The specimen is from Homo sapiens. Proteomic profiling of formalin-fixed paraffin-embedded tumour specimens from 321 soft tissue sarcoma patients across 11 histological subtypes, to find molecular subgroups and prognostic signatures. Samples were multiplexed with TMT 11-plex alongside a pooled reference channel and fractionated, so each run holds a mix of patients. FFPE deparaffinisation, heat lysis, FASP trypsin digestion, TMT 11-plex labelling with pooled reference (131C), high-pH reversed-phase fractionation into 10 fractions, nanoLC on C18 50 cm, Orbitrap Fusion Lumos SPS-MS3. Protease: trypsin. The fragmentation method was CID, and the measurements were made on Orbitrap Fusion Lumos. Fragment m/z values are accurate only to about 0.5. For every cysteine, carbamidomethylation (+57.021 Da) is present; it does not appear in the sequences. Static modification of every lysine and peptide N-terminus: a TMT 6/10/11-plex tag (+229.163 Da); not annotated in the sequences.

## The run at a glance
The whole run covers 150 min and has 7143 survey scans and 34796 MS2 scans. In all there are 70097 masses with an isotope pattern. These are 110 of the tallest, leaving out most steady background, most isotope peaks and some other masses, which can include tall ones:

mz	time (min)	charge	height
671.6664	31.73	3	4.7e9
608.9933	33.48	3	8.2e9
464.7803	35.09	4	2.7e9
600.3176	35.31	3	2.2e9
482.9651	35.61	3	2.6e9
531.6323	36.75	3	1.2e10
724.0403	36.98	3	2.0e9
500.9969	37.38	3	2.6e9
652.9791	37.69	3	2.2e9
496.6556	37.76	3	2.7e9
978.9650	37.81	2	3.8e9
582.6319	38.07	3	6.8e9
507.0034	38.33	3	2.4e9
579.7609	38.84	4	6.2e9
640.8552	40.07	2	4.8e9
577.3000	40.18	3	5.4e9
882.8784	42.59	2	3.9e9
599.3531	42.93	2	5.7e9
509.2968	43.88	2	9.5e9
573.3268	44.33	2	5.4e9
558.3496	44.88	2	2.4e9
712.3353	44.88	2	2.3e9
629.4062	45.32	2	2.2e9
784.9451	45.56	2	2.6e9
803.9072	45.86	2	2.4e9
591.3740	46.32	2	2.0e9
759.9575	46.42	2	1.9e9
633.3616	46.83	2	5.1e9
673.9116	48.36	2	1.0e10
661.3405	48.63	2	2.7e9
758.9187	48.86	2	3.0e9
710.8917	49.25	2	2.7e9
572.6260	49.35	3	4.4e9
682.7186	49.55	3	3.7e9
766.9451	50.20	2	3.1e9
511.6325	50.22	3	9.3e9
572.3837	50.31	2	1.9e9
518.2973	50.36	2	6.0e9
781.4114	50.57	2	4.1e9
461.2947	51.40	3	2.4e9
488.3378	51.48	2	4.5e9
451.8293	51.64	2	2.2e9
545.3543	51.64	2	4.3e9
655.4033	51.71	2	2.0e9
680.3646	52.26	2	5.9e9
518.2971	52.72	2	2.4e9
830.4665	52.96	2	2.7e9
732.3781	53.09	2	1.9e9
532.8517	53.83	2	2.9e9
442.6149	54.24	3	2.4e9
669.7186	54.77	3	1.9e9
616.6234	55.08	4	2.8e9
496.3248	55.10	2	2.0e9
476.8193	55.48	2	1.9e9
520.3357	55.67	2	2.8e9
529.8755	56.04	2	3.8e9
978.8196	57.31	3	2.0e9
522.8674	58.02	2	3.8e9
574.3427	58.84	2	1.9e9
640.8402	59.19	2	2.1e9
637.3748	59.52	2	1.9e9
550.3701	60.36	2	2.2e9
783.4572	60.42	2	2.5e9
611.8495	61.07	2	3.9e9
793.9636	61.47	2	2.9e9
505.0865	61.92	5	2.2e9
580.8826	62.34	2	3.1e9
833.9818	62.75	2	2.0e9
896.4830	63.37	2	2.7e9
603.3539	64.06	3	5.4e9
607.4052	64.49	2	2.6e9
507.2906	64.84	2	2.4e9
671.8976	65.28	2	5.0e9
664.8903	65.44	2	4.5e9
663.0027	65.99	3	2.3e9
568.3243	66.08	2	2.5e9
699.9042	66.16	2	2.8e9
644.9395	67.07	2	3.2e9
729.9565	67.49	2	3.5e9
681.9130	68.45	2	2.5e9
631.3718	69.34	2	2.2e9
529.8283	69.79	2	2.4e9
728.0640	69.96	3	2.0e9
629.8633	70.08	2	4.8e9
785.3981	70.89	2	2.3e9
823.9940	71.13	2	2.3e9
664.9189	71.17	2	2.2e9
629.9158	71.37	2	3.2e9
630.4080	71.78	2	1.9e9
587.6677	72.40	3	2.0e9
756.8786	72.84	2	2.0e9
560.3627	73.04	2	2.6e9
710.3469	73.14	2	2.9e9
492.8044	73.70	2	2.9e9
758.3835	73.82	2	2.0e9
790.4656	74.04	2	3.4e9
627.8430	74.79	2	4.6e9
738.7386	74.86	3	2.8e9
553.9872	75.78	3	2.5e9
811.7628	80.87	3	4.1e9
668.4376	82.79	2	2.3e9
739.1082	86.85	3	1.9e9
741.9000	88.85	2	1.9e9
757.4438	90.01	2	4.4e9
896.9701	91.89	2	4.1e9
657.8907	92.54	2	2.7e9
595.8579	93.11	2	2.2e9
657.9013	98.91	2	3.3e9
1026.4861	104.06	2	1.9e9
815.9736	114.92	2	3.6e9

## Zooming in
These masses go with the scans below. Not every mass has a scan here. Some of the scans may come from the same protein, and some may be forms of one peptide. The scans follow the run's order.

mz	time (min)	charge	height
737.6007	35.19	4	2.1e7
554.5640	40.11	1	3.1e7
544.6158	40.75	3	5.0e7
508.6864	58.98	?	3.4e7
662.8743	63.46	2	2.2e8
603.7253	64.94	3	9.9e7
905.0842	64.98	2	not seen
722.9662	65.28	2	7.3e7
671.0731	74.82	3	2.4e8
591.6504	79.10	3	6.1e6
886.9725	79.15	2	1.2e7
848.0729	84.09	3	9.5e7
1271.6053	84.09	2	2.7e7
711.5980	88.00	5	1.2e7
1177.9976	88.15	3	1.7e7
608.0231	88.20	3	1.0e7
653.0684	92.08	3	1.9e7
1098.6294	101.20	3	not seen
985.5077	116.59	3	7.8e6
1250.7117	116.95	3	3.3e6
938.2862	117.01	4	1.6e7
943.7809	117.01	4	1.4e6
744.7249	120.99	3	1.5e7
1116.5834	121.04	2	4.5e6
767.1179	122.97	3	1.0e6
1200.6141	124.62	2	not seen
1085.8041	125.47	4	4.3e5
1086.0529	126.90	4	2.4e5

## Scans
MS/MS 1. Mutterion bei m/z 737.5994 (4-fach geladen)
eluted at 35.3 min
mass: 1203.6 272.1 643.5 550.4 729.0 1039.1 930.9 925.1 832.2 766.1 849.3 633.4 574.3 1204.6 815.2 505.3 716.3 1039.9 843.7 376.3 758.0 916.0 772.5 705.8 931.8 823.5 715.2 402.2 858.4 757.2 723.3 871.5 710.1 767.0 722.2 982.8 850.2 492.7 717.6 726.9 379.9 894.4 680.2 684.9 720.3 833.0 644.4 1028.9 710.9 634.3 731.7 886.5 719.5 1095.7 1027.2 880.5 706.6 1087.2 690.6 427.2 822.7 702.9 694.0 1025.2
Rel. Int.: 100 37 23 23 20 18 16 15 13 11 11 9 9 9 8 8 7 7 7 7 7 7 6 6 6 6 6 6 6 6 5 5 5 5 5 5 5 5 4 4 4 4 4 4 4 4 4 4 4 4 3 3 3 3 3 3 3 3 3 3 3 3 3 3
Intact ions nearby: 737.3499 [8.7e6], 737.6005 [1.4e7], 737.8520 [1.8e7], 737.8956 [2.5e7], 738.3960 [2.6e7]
ID: GDLSRPEDADTSGPCCEHTQEK, probability 0.99
Ions assigned: y1 = 376.3, y2 = 505.3, y3 = 633.4, y5 = 871.5, y12^2 = 832.2, y14^2 = 925.1, b2 = 402.2, b8^2 = 550.4, b10^2 = 643.5, b11^2 = 694.0, b13^2 = 766.1, b15^2 = 894.4, b17^2 = 1039.1, b20^3 = 815.2, a4 = 574.3, y3 M+1 = 634.3

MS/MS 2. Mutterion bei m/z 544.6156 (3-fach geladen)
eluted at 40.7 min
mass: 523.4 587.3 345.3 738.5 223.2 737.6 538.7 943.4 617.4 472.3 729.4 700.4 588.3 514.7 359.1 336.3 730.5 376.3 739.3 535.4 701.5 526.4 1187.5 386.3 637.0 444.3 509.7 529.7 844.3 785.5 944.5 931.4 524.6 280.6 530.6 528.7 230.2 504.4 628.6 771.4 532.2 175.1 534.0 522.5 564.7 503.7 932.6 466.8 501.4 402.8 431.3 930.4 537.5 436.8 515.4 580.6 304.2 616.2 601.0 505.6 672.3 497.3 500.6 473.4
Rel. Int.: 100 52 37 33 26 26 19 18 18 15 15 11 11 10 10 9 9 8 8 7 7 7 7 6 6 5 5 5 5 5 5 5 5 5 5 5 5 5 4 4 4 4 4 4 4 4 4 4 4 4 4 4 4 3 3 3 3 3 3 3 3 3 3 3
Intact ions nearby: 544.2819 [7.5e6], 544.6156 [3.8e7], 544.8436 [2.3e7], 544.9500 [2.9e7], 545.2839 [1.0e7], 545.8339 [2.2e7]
ID: ELDIAGDEDNRR, probability 0.99
Ions assigned: y1 = 175.1, y3^2 = 223.2, y4^2 = 280.6, y5^2 = 345.3, y6^2 = 402.8, y7^2 = 431.3, y8^2 = 466.8, y9^2 = 523.4, b1 = 359.1, b2 = 472.3, b3 = 587.3, b4 = 700.4, b5 = 771.4, b7 = 943.4, b9 = 1187.5, b11^2 = 729.4, y5-NH3 = 672.3, y7-NH3 = 844.3, a2 = 444.3, y9-NH3^2 or y9-H2O^2 = 514.7, precursor-H2O^3 = 538.7, b2 M+1 = 473.4, b3 M+1 = 588.3, b7 M+1 = 944.5

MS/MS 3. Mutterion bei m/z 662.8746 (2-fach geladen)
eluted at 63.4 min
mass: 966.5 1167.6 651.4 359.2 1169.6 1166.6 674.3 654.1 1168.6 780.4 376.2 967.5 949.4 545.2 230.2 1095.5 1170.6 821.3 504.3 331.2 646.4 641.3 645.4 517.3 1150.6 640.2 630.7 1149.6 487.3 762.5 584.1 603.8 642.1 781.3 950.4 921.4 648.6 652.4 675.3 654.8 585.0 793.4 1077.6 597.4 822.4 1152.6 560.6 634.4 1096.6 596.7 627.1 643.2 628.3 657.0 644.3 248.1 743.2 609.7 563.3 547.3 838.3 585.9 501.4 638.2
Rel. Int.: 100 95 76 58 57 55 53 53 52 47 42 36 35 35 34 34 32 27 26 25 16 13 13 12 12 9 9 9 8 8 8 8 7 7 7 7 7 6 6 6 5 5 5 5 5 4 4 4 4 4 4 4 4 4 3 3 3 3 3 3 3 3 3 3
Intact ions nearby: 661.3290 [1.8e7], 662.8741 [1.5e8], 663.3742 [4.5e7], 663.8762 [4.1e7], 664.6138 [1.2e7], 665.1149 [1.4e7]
ID: FPAEM[Oxidation]QK, probability 0.85 / something else, probability 0.15
Ions assigned: y1 = 376.2, y2 = 504.3, y3 = 651.4, y4 = 780.4, b3 = 545.2, b4 = 674.3, b5 = 821.3, b6 = 949.4, y1-NH3 = 359.2, y2-NH3 = 487.3, a3 = 517.3, a4 = 646.4, a5 = 793.4, a6 = 921.4, precursor-H2O^2 = 654.1, y3 M+1 = 652.4, b4 M+1 = 675.3, y4 M+1 = 781.3, b5 M+1 = 822.4, b6 M+1 = 950.4

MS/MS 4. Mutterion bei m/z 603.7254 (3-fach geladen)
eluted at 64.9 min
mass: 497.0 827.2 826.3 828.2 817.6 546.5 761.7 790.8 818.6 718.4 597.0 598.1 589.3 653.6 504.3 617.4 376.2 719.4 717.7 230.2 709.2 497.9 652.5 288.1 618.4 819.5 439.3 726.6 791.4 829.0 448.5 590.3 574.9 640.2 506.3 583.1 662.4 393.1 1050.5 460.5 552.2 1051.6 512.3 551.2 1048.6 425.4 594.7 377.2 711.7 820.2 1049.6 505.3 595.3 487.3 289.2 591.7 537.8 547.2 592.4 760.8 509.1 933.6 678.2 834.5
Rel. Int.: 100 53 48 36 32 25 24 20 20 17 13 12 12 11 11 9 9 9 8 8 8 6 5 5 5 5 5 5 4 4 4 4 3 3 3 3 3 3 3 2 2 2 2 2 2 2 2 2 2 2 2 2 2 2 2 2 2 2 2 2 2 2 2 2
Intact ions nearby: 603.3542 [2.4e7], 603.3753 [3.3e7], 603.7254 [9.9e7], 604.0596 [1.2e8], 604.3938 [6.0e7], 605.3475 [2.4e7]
ID: unidentified

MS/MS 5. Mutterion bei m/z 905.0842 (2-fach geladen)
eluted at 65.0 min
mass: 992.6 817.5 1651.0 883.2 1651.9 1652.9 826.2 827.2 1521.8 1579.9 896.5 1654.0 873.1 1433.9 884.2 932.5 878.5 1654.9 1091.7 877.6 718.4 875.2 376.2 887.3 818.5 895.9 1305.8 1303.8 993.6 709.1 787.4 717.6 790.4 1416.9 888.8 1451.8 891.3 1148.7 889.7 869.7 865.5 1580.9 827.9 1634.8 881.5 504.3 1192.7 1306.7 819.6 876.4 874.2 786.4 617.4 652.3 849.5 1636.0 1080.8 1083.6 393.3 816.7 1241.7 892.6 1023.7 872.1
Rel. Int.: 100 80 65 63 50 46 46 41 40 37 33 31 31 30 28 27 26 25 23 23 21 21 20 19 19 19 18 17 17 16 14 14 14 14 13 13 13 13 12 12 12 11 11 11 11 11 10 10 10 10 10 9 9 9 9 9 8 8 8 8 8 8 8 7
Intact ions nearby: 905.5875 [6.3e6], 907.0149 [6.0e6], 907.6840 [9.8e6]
ID: unassigned

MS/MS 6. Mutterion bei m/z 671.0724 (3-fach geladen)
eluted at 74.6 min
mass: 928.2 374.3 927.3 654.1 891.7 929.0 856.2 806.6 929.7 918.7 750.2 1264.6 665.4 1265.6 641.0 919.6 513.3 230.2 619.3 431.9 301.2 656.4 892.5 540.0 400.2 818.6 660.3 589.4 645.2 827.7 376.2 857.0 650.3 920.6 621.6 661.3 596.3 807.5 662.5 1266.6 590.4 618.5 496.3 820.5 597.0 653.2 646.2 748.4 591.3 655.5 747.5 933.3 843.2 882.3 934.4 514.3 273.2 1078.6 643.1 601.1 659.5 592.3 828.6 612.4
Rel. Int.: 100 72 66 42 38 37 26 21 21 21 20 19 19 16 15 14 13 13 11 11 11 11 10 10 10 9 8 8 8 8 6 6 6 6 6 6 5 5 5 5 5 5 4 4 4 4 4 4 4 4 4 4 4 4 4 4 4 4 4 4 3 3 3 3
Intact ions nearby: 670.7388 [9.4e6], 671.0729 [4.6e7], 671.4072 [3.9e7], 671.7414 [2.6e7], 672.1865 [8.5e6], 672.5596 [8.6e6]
ID: no confident match

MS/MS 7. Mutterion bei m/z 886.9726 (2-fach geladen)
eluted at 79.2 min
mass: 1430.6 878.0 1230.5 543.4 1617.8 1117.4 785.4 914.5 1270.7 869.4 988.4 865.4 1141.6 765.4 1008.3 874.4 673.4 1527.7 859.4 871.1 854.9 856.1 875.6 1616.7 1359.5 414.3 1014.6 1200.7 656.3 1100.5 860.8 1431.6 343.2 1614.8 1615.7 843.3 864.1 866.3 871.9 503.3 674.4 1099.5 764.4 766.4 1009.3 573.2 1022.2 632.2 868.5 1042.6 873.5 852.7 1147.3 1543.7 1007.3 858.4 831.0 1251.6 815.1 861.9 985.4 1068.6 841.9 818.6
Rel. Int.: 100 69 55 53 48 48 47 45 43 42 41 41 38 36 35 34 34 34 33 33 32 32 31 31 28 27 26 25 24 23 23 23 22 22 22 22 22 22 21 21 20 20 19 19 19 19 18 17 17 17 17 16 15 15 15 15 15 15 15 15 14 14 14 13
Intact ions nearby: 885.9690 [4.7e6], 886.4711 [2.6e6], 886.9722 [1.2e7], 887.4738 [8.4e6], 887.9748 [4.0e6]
ID: IAQ[Deamidated]LEEQVEQEAR, probability 0.99
Ions assigned: y4 = 503.3, y5 = 632.2, y7 = 859.4, y8 = 988.4, y9 = 1117.4, y10 = 1230.5, y11 = 1359.5, y12 = 1430.6, b1 = 343.2, b2 = 414.3, b3 = 543.4, b4 = 656.3, b5 = 785.4, b6 = 914.5, b7 = 1042.6, b8 = 1141.6, b9 = 1270.7, b11 = 1527.7, y9-H2O = 1099.5, y9-NH3 = 1100.5, a7 = 1014.6, precursor-H2O^2 = 878.0, y12 M+1 = 1431.6

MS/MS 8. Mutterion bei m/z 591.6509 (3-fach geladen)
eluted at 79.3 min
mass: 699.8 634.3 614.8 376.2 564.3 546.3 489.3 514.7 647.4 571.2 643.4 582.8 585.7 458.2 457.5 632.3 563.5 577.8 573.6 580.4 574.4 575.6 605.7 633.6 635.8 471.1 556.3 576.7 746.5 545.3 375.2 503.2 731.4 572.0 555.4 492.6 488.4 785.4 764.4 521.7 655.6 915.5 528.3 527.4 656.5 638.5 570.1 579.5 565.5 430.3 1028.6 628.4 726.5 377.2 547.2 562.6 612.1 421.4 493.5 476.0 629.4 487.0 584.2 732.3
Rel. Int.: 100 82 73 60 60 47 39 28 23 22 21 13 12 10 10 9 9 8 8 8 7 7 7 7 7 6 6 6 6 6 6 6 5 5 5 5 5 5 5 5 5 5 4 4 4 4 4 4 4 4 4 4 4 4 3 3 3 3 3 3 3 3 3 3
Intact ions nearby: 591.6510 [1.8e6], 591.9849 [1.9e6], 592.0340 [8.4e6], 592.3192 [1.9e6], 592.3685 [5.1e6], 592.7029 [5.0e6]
Same neutral mass as scan 7, at another charge and at about the same time. Recurring here: scan 7's b5, y4 and y5.
ID: IAQ[Deamidated]LEEQVEQEAR, probability 0.80 / something else, probability 0.20
Ions assigned: y3 = 375.2, y4 = 503.2, y5 = 632.3, y6 = 731.4, y7^2 = 430.3, b5 = 785.4, b6^2 = 458.2, b8^2 = 571.2, b10^2 = 699.8, precursor-H2O^3 = 585.7, y6 M+1 = 732.3

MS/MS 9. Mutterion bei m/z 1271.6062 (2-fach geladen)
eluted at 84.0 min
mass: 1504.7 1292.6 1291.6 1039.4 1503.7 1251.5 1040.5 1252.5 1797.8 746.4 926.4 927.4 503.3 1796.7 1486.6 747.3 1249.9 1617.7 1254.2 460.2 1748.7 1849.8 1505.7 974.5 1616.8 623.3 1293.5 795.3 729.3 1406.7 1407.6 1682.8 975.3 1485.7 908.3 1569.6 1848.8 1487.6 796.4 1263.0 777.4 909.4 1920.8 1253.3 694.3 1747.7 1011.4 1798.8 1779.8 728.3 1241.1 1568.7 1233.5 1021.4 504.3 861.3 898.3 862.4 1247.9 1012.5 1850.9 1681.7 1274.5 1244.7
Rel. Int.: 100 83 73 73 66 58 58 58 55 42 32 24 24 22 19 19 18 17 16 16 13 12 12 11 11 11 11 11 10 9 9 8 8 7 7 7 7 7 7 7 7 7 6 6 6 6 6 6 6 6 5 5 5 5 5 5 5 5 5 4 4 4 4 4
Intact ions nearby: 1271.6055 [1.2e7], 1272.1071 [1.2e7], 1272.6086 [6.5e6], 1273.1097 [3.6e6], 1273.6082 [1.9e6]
ID: N[Deamidated]DYATMLPDSTEIDQDTINR, probability 0.95
Ions assigned: y4 = 503.3, y6 = 746.4, y7 = 861.3, y8 = 974.5, y11 = 1291.6, y12 = 1406.7, y13 = 1503.7, y14 = 1616.8, y15 = 1747.7, y16 = 1848.8, b2 = 460.2, b3 = 623.3, b4 = 694.3, b5 = 795.3, b6 = 926.4, b7 = 1039.4, b9 = 1251.5, b12 = 1568.7, b13 = 1681.7, b14 = 1796.7, y6-H2O = 728.3, y6-NH3 = 729.3, y11-NH3 = 1274.5, y13-H2O = 1485.7, y13-NH3 = 1486.6, b5-H2O = 777.4, b6-H2O = 908.3, b7-H2O = 1021.4, b9-H2O = 1233.5, b14-NH3 = 1779.8, a6 = 898.3, a7 = 1011.4, y4 M+1 = 504.3, y6 M+1 = 747.3, b5 M+1 = 796.4, y8 M+1 = 975.3, b7 M+1 = 1040.5, b9 M+1 = 1252.5, y12 M+1 = 1407.6, y13-NH3 M+1 = 1487.6

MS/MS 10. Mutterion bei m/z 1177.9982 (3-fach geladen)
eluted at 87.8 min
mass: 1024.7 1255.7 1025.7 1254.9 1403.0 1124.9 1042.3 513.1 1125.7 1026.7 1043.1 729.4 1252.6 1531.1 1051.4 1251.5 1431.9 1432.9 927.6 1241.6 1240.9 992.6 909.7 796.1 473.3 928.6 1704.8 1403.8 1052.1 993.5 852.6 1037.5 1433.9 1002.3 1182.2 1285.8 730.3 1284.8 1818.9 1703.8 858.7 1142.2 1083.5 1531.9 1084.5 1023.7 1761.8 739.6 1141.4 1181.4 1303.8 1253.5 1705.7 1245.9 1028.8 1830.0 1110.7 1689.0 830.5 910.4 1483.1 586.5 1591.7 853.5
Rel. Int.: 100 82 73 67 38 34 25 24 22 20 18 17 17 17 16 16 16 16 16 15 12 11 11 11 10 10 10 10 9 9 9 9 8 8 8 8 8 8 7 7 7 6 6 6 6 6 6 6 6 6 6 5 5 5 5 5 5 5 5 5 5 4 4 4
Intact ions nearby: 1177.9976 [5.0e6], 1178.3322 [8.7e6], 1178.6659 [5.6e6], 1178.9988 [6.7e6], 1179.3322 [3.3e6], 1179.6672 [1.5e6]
ID: THTCPPCPAPELLGGPSVFLFPPKPK, probability 0.99
Ions assigned: y2 = 473.3, y3 = 830.5, y4 = 927.6, y5 = 1024.7, y5^2 = 513.1, y6^2 = 586.5, y7 = 1284.8, y8 = 1431.9, y9 = 1531.1, y17^2 = 1141.4, b4 = 729.4, b7 = 1083.5, b9 = 1251.5, b12^2 = 796.1, b13 = 1703.8, b13^2 = 852.6, b18^2 = 1051.4, b19^2 = 1124.9, b21^2 = 1254.9, b17-H2O^2 = 992.6, b15^2 or y4-H2O = 909.7, b4 M+1 = 730.3, y4 M+1 = 928.6, y5 M+1 = 1025.7, y8 M+1 = 1432.9

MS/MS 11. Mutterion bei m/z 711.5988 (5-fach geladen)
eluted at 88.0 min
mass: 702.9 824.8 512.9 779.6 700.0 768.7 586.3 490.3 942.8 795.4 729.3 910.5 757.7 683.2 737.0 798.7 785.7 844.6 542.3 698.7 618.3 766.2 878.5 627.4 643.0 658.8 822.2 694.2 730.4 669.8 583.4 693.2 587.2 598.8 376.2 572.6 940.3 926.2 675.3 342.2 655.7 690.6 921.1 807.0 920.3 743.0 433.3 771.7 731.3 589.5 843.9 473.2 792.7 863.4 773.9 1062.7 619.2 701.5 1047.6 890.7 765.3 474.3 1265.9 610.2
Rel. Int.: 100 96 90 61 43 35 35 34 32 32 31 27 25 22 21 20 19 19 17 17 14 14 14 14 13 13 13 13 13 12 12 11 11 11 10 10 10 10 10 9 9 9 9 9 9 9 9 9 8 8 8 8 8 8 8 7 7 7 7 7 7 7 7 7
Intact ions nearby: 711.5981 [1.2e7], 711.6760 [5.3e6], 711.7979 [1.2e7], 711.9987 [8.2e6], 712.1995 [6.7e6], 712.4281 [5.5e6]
ID: not identified

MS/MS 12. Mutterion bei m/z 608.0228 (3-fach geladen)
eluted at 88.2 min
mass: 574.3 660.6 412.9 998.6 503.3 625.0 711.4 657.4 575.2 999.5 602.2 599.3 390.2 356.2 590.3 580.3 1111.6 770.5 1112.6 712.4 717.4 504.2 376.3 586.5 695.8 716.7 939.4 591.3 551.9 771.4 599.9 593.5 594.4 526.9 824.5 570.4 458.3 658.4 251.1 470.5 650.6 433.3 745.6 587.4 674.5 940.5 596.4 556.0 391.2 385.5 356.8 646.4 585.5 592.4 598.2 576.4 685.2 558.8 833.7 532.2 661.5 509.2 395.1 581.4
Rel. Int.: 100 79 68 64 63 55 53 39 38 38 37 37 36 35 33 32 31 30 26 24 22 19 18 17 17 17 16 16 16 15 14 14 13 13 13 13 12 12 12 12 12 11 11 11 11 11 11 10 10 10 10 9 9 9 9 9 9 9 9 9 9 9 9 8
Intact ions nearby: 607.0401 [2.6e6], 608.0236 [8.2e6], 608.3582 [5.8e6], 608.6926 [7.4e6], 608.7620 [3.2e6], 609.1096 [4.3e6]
ID: LN[Deamidated]QALLDLHALGSAR, probability 0.95
Ions assigned: y4 = 390.2, y5 = 503.3, y6 = 574.3, y7 = 711.4, y7^2 = 356.2, y8^2 = 412.9, y9 = 939.4, y9^2 = 470.5, y10^2 = 526.9, b2 = 458.3, b3 = 586.5, b4 = 657.4, b5 = 770.5, b7 = 998.6, b8 = 1111.6, b9^2 = 625.0, b10^2 = 660.6, b11^2 = 717.4, b12^2 = 745.6, y8 or b14^2 = 824.5, precursor-H2O^3 = 602.2, y4 M+1 = 391.2, y5 M+1 = 504.2, y6 M+1 = 575.2, b4 M+1 = 658.4, y7 M+1 = 712.4, b5 M+1 = 771.4, y9 M+1 = 940.5, b7 M+1 = 999.5, b8 M+1 = 1112.6

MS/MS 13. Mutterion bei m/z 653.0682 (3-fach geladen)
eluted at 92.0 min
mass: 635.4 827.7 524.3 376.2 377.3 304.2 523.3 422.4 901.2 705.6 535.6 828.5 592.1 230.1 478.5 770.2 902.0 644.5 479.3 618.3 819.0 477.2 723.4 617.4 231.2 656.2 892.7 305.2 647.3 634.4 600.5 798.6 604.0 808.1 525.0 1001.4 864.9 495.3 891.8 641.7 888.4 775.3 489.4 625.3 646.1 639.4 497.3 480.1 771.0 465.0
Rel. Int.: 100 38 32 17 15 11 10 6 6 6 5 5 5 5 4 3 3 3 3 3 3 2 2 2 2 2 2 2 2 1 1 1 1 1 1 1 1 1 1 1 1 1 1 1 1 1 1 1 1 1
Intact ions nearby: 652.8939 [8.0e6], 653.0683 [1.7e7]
ID: LKE[Methyl]ILLQVEDER, probability 0.90
Ions assigned: y2 = 304.2, b3^2 = 422.4, b5^2 = 535.6, b6^2 = 592.1, b8^2 = 705.6, b9^2 = 770.2, b10^2 = 827.7

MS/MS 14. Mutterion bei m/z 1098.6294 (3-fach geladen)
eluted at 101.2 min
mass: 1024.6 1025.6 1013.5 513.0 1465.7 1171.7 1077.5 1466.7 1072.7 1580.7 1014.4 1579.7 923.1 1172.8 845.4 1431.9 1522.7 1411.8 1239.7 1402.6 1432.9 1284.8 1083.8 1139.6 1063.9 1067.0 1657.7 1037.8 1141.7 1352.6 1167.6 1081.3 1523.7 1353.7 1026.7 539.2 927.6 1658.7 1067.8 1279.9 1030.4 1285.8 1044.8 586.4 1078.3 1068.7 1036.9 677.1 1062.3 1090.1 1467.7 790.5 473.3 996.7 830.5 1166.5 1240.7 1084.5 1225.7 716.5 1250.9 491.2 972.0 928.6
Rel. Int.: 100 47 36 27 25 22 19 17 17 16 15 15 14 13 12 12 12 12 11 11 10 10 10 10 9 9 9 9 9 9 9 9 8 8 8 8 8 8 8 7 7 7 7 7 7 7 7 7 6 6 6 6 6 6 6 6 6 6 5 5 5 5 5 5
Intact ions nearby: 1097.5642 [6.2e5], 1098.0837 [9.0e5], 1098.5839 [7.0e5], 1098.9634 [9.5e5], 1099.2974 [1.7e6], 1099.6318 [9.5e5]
Relative to scan 10, the neutral mass is about 238.11 Da lighter. Recurring here: that scan's y2, y3, y4, y5, y5^2, y6^2, y7 and y8. Shifted by that mass: that scan's b4 to 491.2 (b2 here), b7 to 845.4 (b5 here), b9 to 1013.5 (b7 here), b13 to 1465.7 (b11 here).
ID: TCPPCPAPELLGGPSVFLFPPKPK, probability 0.99
Ions assigned: y2 = 473.3, y3 = 830.5, y4 = 927.6, y5 = 1024.6, y5^2 = 513.0, y6 = 1171.7, y6^2 = 586.4, y7 = 1284.8, y8 = 1431.9, y8^2 = 716.5, y14^2 = 972.0, y19^2 = 1225.7, b2 = 491.2, b5 = 845.4, b7 = 1013.5, b10 = 1352.6, b11 = 1465.7, b12 = 1522.7, b13 = 1579.7, b13^2 = 790.5, y16-H2O^2 = 1083.8, y18-H2O^2 = 1167.6, b16-H2O^2 = 923.1, b17-H2O^2 = 996.7, y22^2 or b22-H2O^2 = 1402.6, y4 M+1 = 928.6, b7 M+1 = 1014.4, y5 M+1 = 1025.6, y6 M+1 = 1172.8, y7 M+1 = 1285.8, y8 M+1 = 1432.9, b11 M+1 = 1466.7, b12 M+1 = 1523.7, b13 M+1 = 1580.7

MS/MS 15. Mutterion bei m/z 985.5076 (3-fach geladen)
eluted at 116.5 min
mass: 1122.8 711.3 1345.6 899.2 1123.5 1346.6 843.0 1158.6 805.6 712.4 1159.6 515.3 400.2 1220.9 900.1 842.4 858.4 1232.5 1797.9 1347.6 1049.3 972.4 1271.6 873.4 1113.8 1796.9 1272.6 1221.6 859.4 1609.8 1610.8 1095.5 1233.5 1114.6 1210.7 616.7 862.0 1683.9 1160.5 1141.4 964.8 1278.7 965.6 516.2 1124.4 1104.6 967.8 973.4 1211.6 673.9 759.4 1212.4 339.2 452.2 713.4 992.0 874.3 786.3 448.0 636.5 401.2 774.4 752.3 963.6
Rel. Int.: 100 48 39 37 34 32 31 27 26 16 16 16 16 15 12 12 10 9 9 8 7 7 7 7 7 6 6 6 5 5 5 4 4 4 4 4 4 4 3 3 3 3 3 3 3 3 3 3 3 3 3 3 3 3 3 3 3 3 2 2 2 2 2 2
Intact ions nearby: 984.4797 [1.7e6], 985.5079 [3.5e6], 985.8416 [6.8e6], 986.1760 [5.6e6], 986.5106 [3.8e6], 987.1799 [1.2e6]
ID: MYSYVTEELPQLIN[Deamidated]ANFPVDPQR, probability 0.80 / MYSYVTEELPQLINAN[Deamidated]FPVDPQR, probability 0.15
The peaks do not settle the modification site.
Ions assigned, taking the likeliest candidate: y3 = 400.2, y4 = 515.3, y6 = 711.3, y7 = 858.4, y8 = 972.4, y10 = 1158.6, y11 = 1271.6, y11^2 = 636.5, y14 = 1609.8, y14^2 = 805.6, y15^2 = 862.0, b4 = 774.4, b5 = 873.4, b8 = 1232.5, b9 = 1345.6, b12 = 1683.9, b12^2 = 842.4, b13 = 1796.9, b13^2 = 899.2, b15^2 = 992.0, b17^2 = 1122.8, b19^2 = 1220.9, y10-NH3 = 1141.4, y3 M+1 = 401.2, y4 M+1 = 516.2, y6 M+1 = 712.4, y7 M+1 = 859.4, b5 M+1 = 874.3, y8 M+1 = 973.4, y10 M+1 = 1159.6, b8 M+1 = 1233.5, y11 M+1 = 1272.6, b9 M+1 = 1346.6, y14 M+1 = 1610.8

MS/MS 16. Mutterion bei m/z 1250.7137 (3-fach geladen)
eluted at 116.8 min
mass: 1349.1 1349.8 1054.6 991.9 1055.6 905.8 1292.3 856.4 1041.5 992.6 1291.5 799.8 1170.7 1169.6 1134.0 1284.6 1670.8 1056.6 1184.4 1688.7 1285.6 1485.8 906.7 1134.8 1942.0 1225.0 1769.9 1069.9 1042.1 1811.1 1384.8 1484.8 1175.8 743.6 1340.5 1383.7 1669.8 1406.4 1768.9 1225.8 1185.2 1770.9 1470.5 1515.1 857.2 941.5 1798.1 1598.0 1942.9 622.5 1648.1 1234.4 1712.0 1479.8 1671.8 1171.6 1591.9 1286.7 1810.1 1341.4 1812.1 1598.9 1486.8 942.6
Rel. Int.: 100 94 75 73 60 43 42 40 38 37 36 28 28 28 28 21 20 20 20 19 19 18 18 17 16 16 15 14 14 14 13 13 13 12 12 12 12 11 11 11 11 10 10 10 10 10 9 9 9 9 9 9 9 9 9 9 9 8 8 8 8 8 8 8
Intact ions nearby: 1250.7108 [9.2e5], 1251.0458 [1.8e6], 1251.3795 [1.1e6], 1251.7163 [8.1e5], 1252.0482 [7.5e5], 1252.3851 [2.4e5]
ID: NIILEEGKEILVGDVGQTVDDPYATFVK, probability 0.99
Ions assigned: y3 = 622.5, y7 = 1054.6, y8 = 1169.6, y9 = 1284.6, y10 = 1383.7, y13 = 1669.8, y14 = 1768.9, b6 = 941.5, b10 = 1598.0, b10^2 = 799.8, b11^2 = 856.4, b12 = 1810.1, b12^2 = 905.8, b14^2 = 991.9, b15^2 = 1041.5, b16^2 = 1069.9, b18^2 = 1184.4, b20^2 = 1291.5, b21^2 = 1349.1, b19-H2O^2 = 1225.0, b17^2 or y19^2 = 1134.0, y11 or b9 = 1484.8, y7 M+1 = 1055.6, y9 M+1 = 1285.6, b10 M+1 = 1598.9, y14 M+1 = 1769.9

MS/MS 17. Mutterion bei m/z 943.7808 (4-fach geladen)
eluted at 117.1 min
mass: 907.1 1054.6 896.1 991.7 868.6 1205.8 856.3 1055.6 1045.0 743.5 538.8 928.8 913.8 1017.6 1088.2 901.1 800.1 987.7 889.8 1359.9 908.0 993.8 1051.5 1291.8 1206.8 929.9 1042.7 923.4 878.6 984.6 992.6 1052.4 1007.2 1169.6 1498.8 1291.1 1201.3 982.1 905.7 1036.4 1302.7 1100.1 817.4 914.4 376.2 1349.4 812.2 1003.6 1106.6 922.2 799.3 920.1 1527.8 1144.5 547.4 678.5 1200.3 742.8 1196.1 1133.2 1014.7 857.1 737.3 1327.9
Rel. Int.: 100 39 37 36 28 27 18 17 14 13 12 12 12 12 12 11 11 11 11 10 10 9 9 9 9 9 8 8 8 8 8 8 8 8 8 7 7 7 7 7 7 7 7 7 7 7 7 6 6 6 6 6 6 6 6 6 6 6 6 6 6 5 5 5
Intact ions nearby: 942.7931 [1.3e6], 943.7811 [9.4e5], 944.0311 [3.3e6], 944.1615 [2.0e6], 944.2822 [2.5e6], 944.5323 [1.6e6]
ID: NIILEEGKEILVGDVGQTVDDPYATFVK plus a sodium ion in place of a proton (+21.982 Da), site not determined, probability 0.40 / something else, probability 0.60
Ions assigned: y1 = 376.2, y7 = 1054.6, y8 = 1169.6, y14^2 = 896.1, y16^2 = 982.1, y18^2 = 1088.2, y19^2 = 1144.5, y23^3 = 987.7, b8^2 = 678.5, b11^2 = 856.3, b12^2 = 905.7, b14^2 = 991.7, b21^2 = 1359.9, b6-H2O = 923.4, y7 M+1 = 1055.6

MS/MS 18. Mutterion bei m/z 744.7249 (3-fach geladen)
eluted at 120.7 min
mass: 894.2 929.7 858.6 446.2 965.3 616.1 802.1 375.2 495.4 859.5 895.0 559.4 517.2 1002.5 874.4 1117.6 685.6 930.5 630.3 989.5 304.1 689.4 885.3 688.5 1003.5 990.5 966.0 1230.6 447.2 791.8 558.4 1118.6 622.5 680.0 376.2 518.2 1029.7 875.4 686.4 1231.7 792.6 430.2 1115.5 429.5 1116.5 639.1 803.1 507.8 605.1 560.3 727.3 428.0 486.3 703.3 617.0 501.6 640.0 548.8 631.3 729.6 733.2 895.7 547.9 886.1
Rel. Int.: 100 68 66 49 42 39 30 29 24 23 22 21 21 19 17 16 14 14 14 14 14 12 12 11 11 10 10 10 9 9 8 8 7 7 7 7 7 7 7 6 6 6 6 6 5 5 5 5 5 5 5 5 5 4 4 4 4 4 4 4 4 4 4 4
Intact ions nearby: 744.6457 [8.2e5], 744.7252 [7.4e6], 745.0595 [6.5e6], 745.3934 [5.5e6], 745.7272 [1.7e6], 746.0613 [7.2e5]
ID: SLEADLMQLQEDLAAAER, probability 0.99
Ions assigned: y2 = 304.1, y3 = 375.2, y4 = 446.2, y5 = 517.2, y8 = 874.4, y9 = 1002.5, y10 = 1115.5, y10^2 = 558.4, y11^2 = 622.5, b2 = 430.2, b3 = 559.4, b7 = 989.5, b7^2 = 495.4, b8 = 1117.6, b9 = 1230.6, b9^2 = 616.1, b10^2 = 680.0, b13^2 = 858.6, b14^2 = 894.2, b15^2 = 929.7, b16^2 = 965.3, b17^2 = 1029.7, y6 or b4 = 630.3, y14^2 or b12^2 = 802.1, y3 M+1 = 376.2, y4 M+1 = 447.2, y5 M+1 = 518.2, b3 M+1 = 560.3, y8 M+1 = 875.4, b7 M+1 = 990.5, y9 M+1 = 1003.5, y10 M+1 = 1116.5, b8 M+1 = 1118.6, b9 M+1 = 1231.7

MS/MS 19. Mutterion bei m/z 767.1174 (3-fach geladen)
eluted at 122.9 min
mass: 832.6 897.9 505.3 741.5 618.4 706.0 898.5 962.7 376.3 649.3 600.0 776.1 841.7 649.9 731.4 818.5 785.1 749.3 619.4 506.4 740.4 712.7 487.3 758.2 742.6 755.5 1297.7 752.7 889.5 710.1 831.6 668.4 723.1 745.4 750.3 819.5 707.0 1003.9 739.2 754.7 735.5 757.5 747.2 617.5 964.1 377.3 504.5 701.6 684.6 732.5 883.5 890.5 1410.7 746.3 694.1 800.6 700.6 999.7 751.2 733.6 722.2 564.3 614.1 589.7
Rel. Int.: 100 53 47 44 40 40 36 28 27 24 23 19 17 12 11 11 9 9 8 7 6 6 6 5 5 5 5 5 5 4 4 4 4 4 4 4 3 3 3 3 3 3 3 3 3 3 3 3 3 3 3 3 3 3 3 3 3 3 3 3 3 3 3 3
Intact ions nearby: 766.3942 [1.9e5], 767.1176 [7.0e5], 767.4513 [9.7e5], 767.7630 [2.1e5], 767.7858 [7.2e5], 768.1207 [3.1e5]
ID: SLNPIEDEAVIASLLEK, probability 0.99
Ions assigned: y1 = 376.3, y2 = 505.3, y3 = 618.4, y4 = 731.4, y5 = 818.5, b6 = 883.5, b8^2 = 564.3, b9^2 = 600.0, b10 = 1297.7, b10^2 = 649.3, b11 = 1410.7, b11^2 = 706.0, b12^2 = 741.5, b13^2 = 785.1, b14^2 = 841.7, b15^2 = 897.9, b16^2 = 962.7, y2-H2O = 487.3, y5-H2O = 800.6, b13-H2O^2 = 776.1, b14-H2O^2 = 832.6, y1 M+1 = 377.3, y2 M+1 = 506.4, y3 M+1 = 619.4, y5 M+1 = 819.5

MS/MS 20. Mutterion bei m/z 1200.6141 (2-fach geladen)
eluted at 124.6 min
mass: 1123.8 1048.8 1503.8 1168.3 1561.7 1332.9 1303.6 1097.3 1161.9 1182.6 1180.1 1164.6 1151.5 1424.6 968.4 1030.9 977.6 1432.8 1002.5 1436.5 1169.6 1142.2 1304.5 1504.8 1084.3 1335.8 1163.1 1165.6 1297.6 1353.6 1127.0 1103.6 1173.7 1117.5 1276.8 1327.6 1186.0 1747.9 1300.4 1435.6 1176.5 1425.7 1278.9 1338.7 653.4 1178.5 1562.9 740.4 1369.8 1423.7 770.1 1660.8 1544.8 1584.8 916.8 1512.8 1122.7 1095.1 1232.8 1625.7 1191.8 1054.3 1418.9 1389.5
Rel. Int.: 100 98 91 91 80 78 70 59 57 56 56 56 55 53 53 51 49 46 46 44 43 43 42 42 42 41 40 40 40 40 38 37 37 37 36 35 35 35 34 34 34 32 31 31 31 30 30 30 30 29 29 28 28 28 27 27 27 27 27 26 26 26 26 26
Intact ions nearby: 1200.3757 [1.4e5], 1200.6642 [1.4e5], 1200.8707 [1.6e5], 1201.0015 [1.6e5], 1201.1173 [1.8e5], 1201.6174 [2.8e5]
ID: EMYSVEEAEQLMTLISAAR, probability 0.90
Ions assigned: y10 = 1103.6, y11 = 1232.8, y12 = 1303.6, y13 = 1432.8, y14 = 1561.7, y15 = 1660.8, y16 = 1747.9, b3 = 653.4, b4 = 740.4, b6 = 968.4, b7 = 1097.3, b9 = 1297.6, y14-NH3 = 1544.8, precursor-H2O^2 = 1191.8, y12 M+1 = 1304.5, y14 M+1 = 1562.9

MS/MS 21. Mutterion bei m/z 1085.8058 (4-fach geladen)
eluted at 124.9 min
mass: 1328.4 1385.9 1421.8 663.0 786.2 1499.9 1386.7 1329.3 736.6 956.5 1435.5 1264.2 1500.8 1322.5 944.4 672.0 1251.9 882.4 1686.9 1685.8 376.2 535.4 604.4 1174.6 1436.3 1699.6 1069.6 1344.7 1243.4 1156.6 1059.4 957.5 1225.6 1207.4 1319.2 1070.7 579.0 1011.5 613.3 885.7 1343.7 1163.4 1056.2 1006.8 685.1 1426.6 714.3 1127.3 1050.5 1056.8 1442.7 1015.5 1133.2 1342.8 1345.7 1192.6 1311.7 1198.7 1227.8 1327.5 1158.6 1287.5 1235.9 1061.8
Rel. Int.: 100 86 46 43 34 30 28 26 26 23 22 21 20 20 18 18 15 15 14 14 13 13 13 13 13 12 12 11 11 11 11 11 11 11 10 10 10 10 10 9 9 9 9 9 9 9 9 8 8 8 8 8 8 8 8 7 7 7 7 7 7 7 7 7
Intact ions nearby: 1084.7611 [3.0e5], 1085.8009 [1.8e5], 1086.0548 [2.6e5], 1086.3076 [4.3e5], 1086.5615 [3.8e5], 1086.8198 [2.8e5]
ID: QIQDLELSSVEVDPCGDAQAAAEGAVLGLYEYDDLK, probability 0.90
Ions assigned: y1 = 376.2, y3 = 604.4, y5 = 882.4, y6 = 1011.5, y7 = 1174.6, y8 = 1287.5, y9 = 1344.7, y24^2 = 1385.9, y25^2 = 1435.5, y26^2 = 1499.9, b4 = 714.3, b6 = 956.5, b7 = 1069.6, b7^2 = 535.4, b8 = 1156.6, b10 = 1342.8, b10^2 = 672.0, b11^2 = 736.6, b12^2 = 786.2, b13 = 1685.8, b22^2 = 1264.2, b26^2 = 1442.7, y23-H2O^2 = 1319.2, b9-H2O = 1225.6, b8^2 or y7-H2O^2 = 579.0, y23^2 or b23^2 = 1328.4, b6 M+1 = 957.5, y9 M+1 = 1345.7, b13 M+1 = 1686.9

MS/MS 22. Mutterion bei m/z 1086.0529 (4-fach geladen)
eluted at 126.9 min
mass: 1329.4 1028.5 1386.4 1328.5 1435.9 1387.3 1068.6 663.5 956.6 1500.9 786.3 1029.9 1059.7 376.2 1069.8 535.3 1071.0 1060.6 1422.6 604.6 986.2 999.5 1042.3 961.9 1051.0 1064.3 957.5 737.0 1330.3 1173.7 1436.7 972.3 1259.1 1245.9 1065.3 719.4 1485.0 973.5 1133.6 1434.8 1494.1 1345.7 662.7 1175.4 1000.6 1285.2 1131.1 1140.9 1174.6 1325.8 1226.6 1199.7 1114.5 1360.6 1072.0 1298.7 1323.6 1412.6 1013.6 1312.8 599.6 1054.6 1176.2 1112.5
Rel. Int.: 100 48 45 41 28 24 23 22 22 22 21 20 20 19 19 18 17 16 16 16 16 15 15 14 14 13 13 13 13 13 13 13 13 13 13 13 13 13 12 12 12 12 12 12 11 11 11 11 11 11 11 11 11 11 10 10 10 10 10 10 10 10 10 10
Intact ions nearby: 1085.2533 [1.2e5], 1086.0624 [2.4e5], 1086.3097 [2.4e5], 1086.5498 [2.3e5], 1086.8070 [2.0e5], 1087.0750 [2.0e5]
ID: QIQDLELSSVEVDPCGDAQAAAEGAVLGLYEYDDLK picked at isotope +1, probability 0.85 / something else, probability 0.15
Ions assigned: y1 = 376.2, y3 = 604.6, y4 = 719.4, y21^2 = 1199.7, y23^2 = 1328.5, b3 = 599.6, b6 = 956.6, b10-NH3 = 1325.8, b6 M+1 = 957.5

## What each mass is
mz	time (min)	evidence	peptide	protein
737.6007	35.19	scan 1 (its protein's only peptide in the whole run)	GDLSRPEDADTSGPCCEHTQEK	ASPSCR1 (rests on one peptide)
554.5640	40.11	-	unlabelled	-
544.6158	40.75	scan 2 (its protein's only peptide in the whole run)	ELDIAGDEDNRR	SH3BGR (rests on one peptide)
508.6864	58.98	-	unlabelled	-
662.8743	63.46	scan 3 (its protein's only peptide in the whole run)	FPAEM[Oxidation]QK	PPP1R36 (rests on one peptide)
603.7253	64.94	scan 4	unlabelled	-
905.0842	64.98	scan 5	unlabelled	-
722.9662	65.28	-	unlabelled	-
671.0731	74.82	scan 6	unlabelled	-
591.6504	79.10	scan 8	IAQ[Deamidated]LEEQVEQEAR (uncertain)	MYH11, if the peptide is right
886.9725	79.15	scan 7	IAQ[Deamidated]LEEQVEQEAR	MYH11
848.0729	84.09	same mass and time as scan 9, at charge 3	N[Deamidated]DYATMLPDSTEIDQDTINR	COL6A2
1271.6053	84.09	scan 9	N[Deamidated]DYATMLPDSTEIDQDTINR	COL6A2
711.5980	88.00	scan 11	unlabelled	-
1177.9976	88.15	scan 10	THTCPPCPAPELLGGPSVFLFPPKPK	Immunoglobulin gamma-1 heavy chain (P0DOX5) (or a close relative)
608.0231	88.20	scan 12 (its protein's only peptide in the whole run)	LN[Deamidated]QALLDLHALGSAR	FTL (rests on one peptide)
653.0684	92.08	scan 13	LKE[Methyl]ILLQVEDER	MYH11
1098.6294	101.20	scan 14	TCPPCPAPELLGGPSVFLFPPKPK	Immunoglobulin gamma-1 heavy chain (P0DOX5) (or a close relative)
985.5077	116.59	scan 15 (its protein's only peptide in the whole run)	MYSYVTEELPQLIN[Deamidated]ANFPVDPQR (site uncertain)	ESD (rests on one peptide)
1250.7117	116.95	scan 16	NIILEEGKEILVGDVGQTVDDPYATFVK	CFL1
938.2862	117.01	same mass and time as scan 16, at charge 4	NIILEEGKEILVGDVGQTVDDPYATFVK	CFL1
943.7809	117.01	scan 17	NIILEEGKEILVGDVGQTVDDPYATFVK with a sodium ion in place of a proton (+21.982 Da); the site is not settled (only a guess)	CFL1, if the peptide is right
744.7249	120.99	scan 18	SLEADLMQLQEDLAAAER	MYH11
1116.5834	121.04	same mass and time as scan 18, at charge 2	SLEADLMQLQEDLAAAER	MYH11
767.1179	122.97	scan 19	SLNPIEDEAVIASLLEK	NSUN2
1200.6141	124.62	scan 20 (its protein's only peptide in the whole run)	EMYSVEEAEQLMTLISAAR	OGA (rests on one peptide)
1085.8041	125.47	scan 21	QIQDLELSSVEVDPCGDAQAAAEGAVLGLYEYDDLK	LAP3
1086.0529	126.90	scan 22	QIQDLELSSVEVDPCGDAQAAAEGAVLGLYEYDDLK picked at isotope +1	LAP3

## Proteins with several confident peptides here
- Scans 7, 13 and 18: 3 peptides of Myosin-11 (MYH11, P35749). These scans cover residues 1684-1701, 1823-1835 and 1851-1862 of its 1972 residues. Scan 8 may belong here too.
- Scans 10 and 14: 2 peptides of Immunoglobulin gamma-1 heavy chain (P0DOX5). These scans cover residues 225-250 of its 449 residues. Each could also come from a close relative.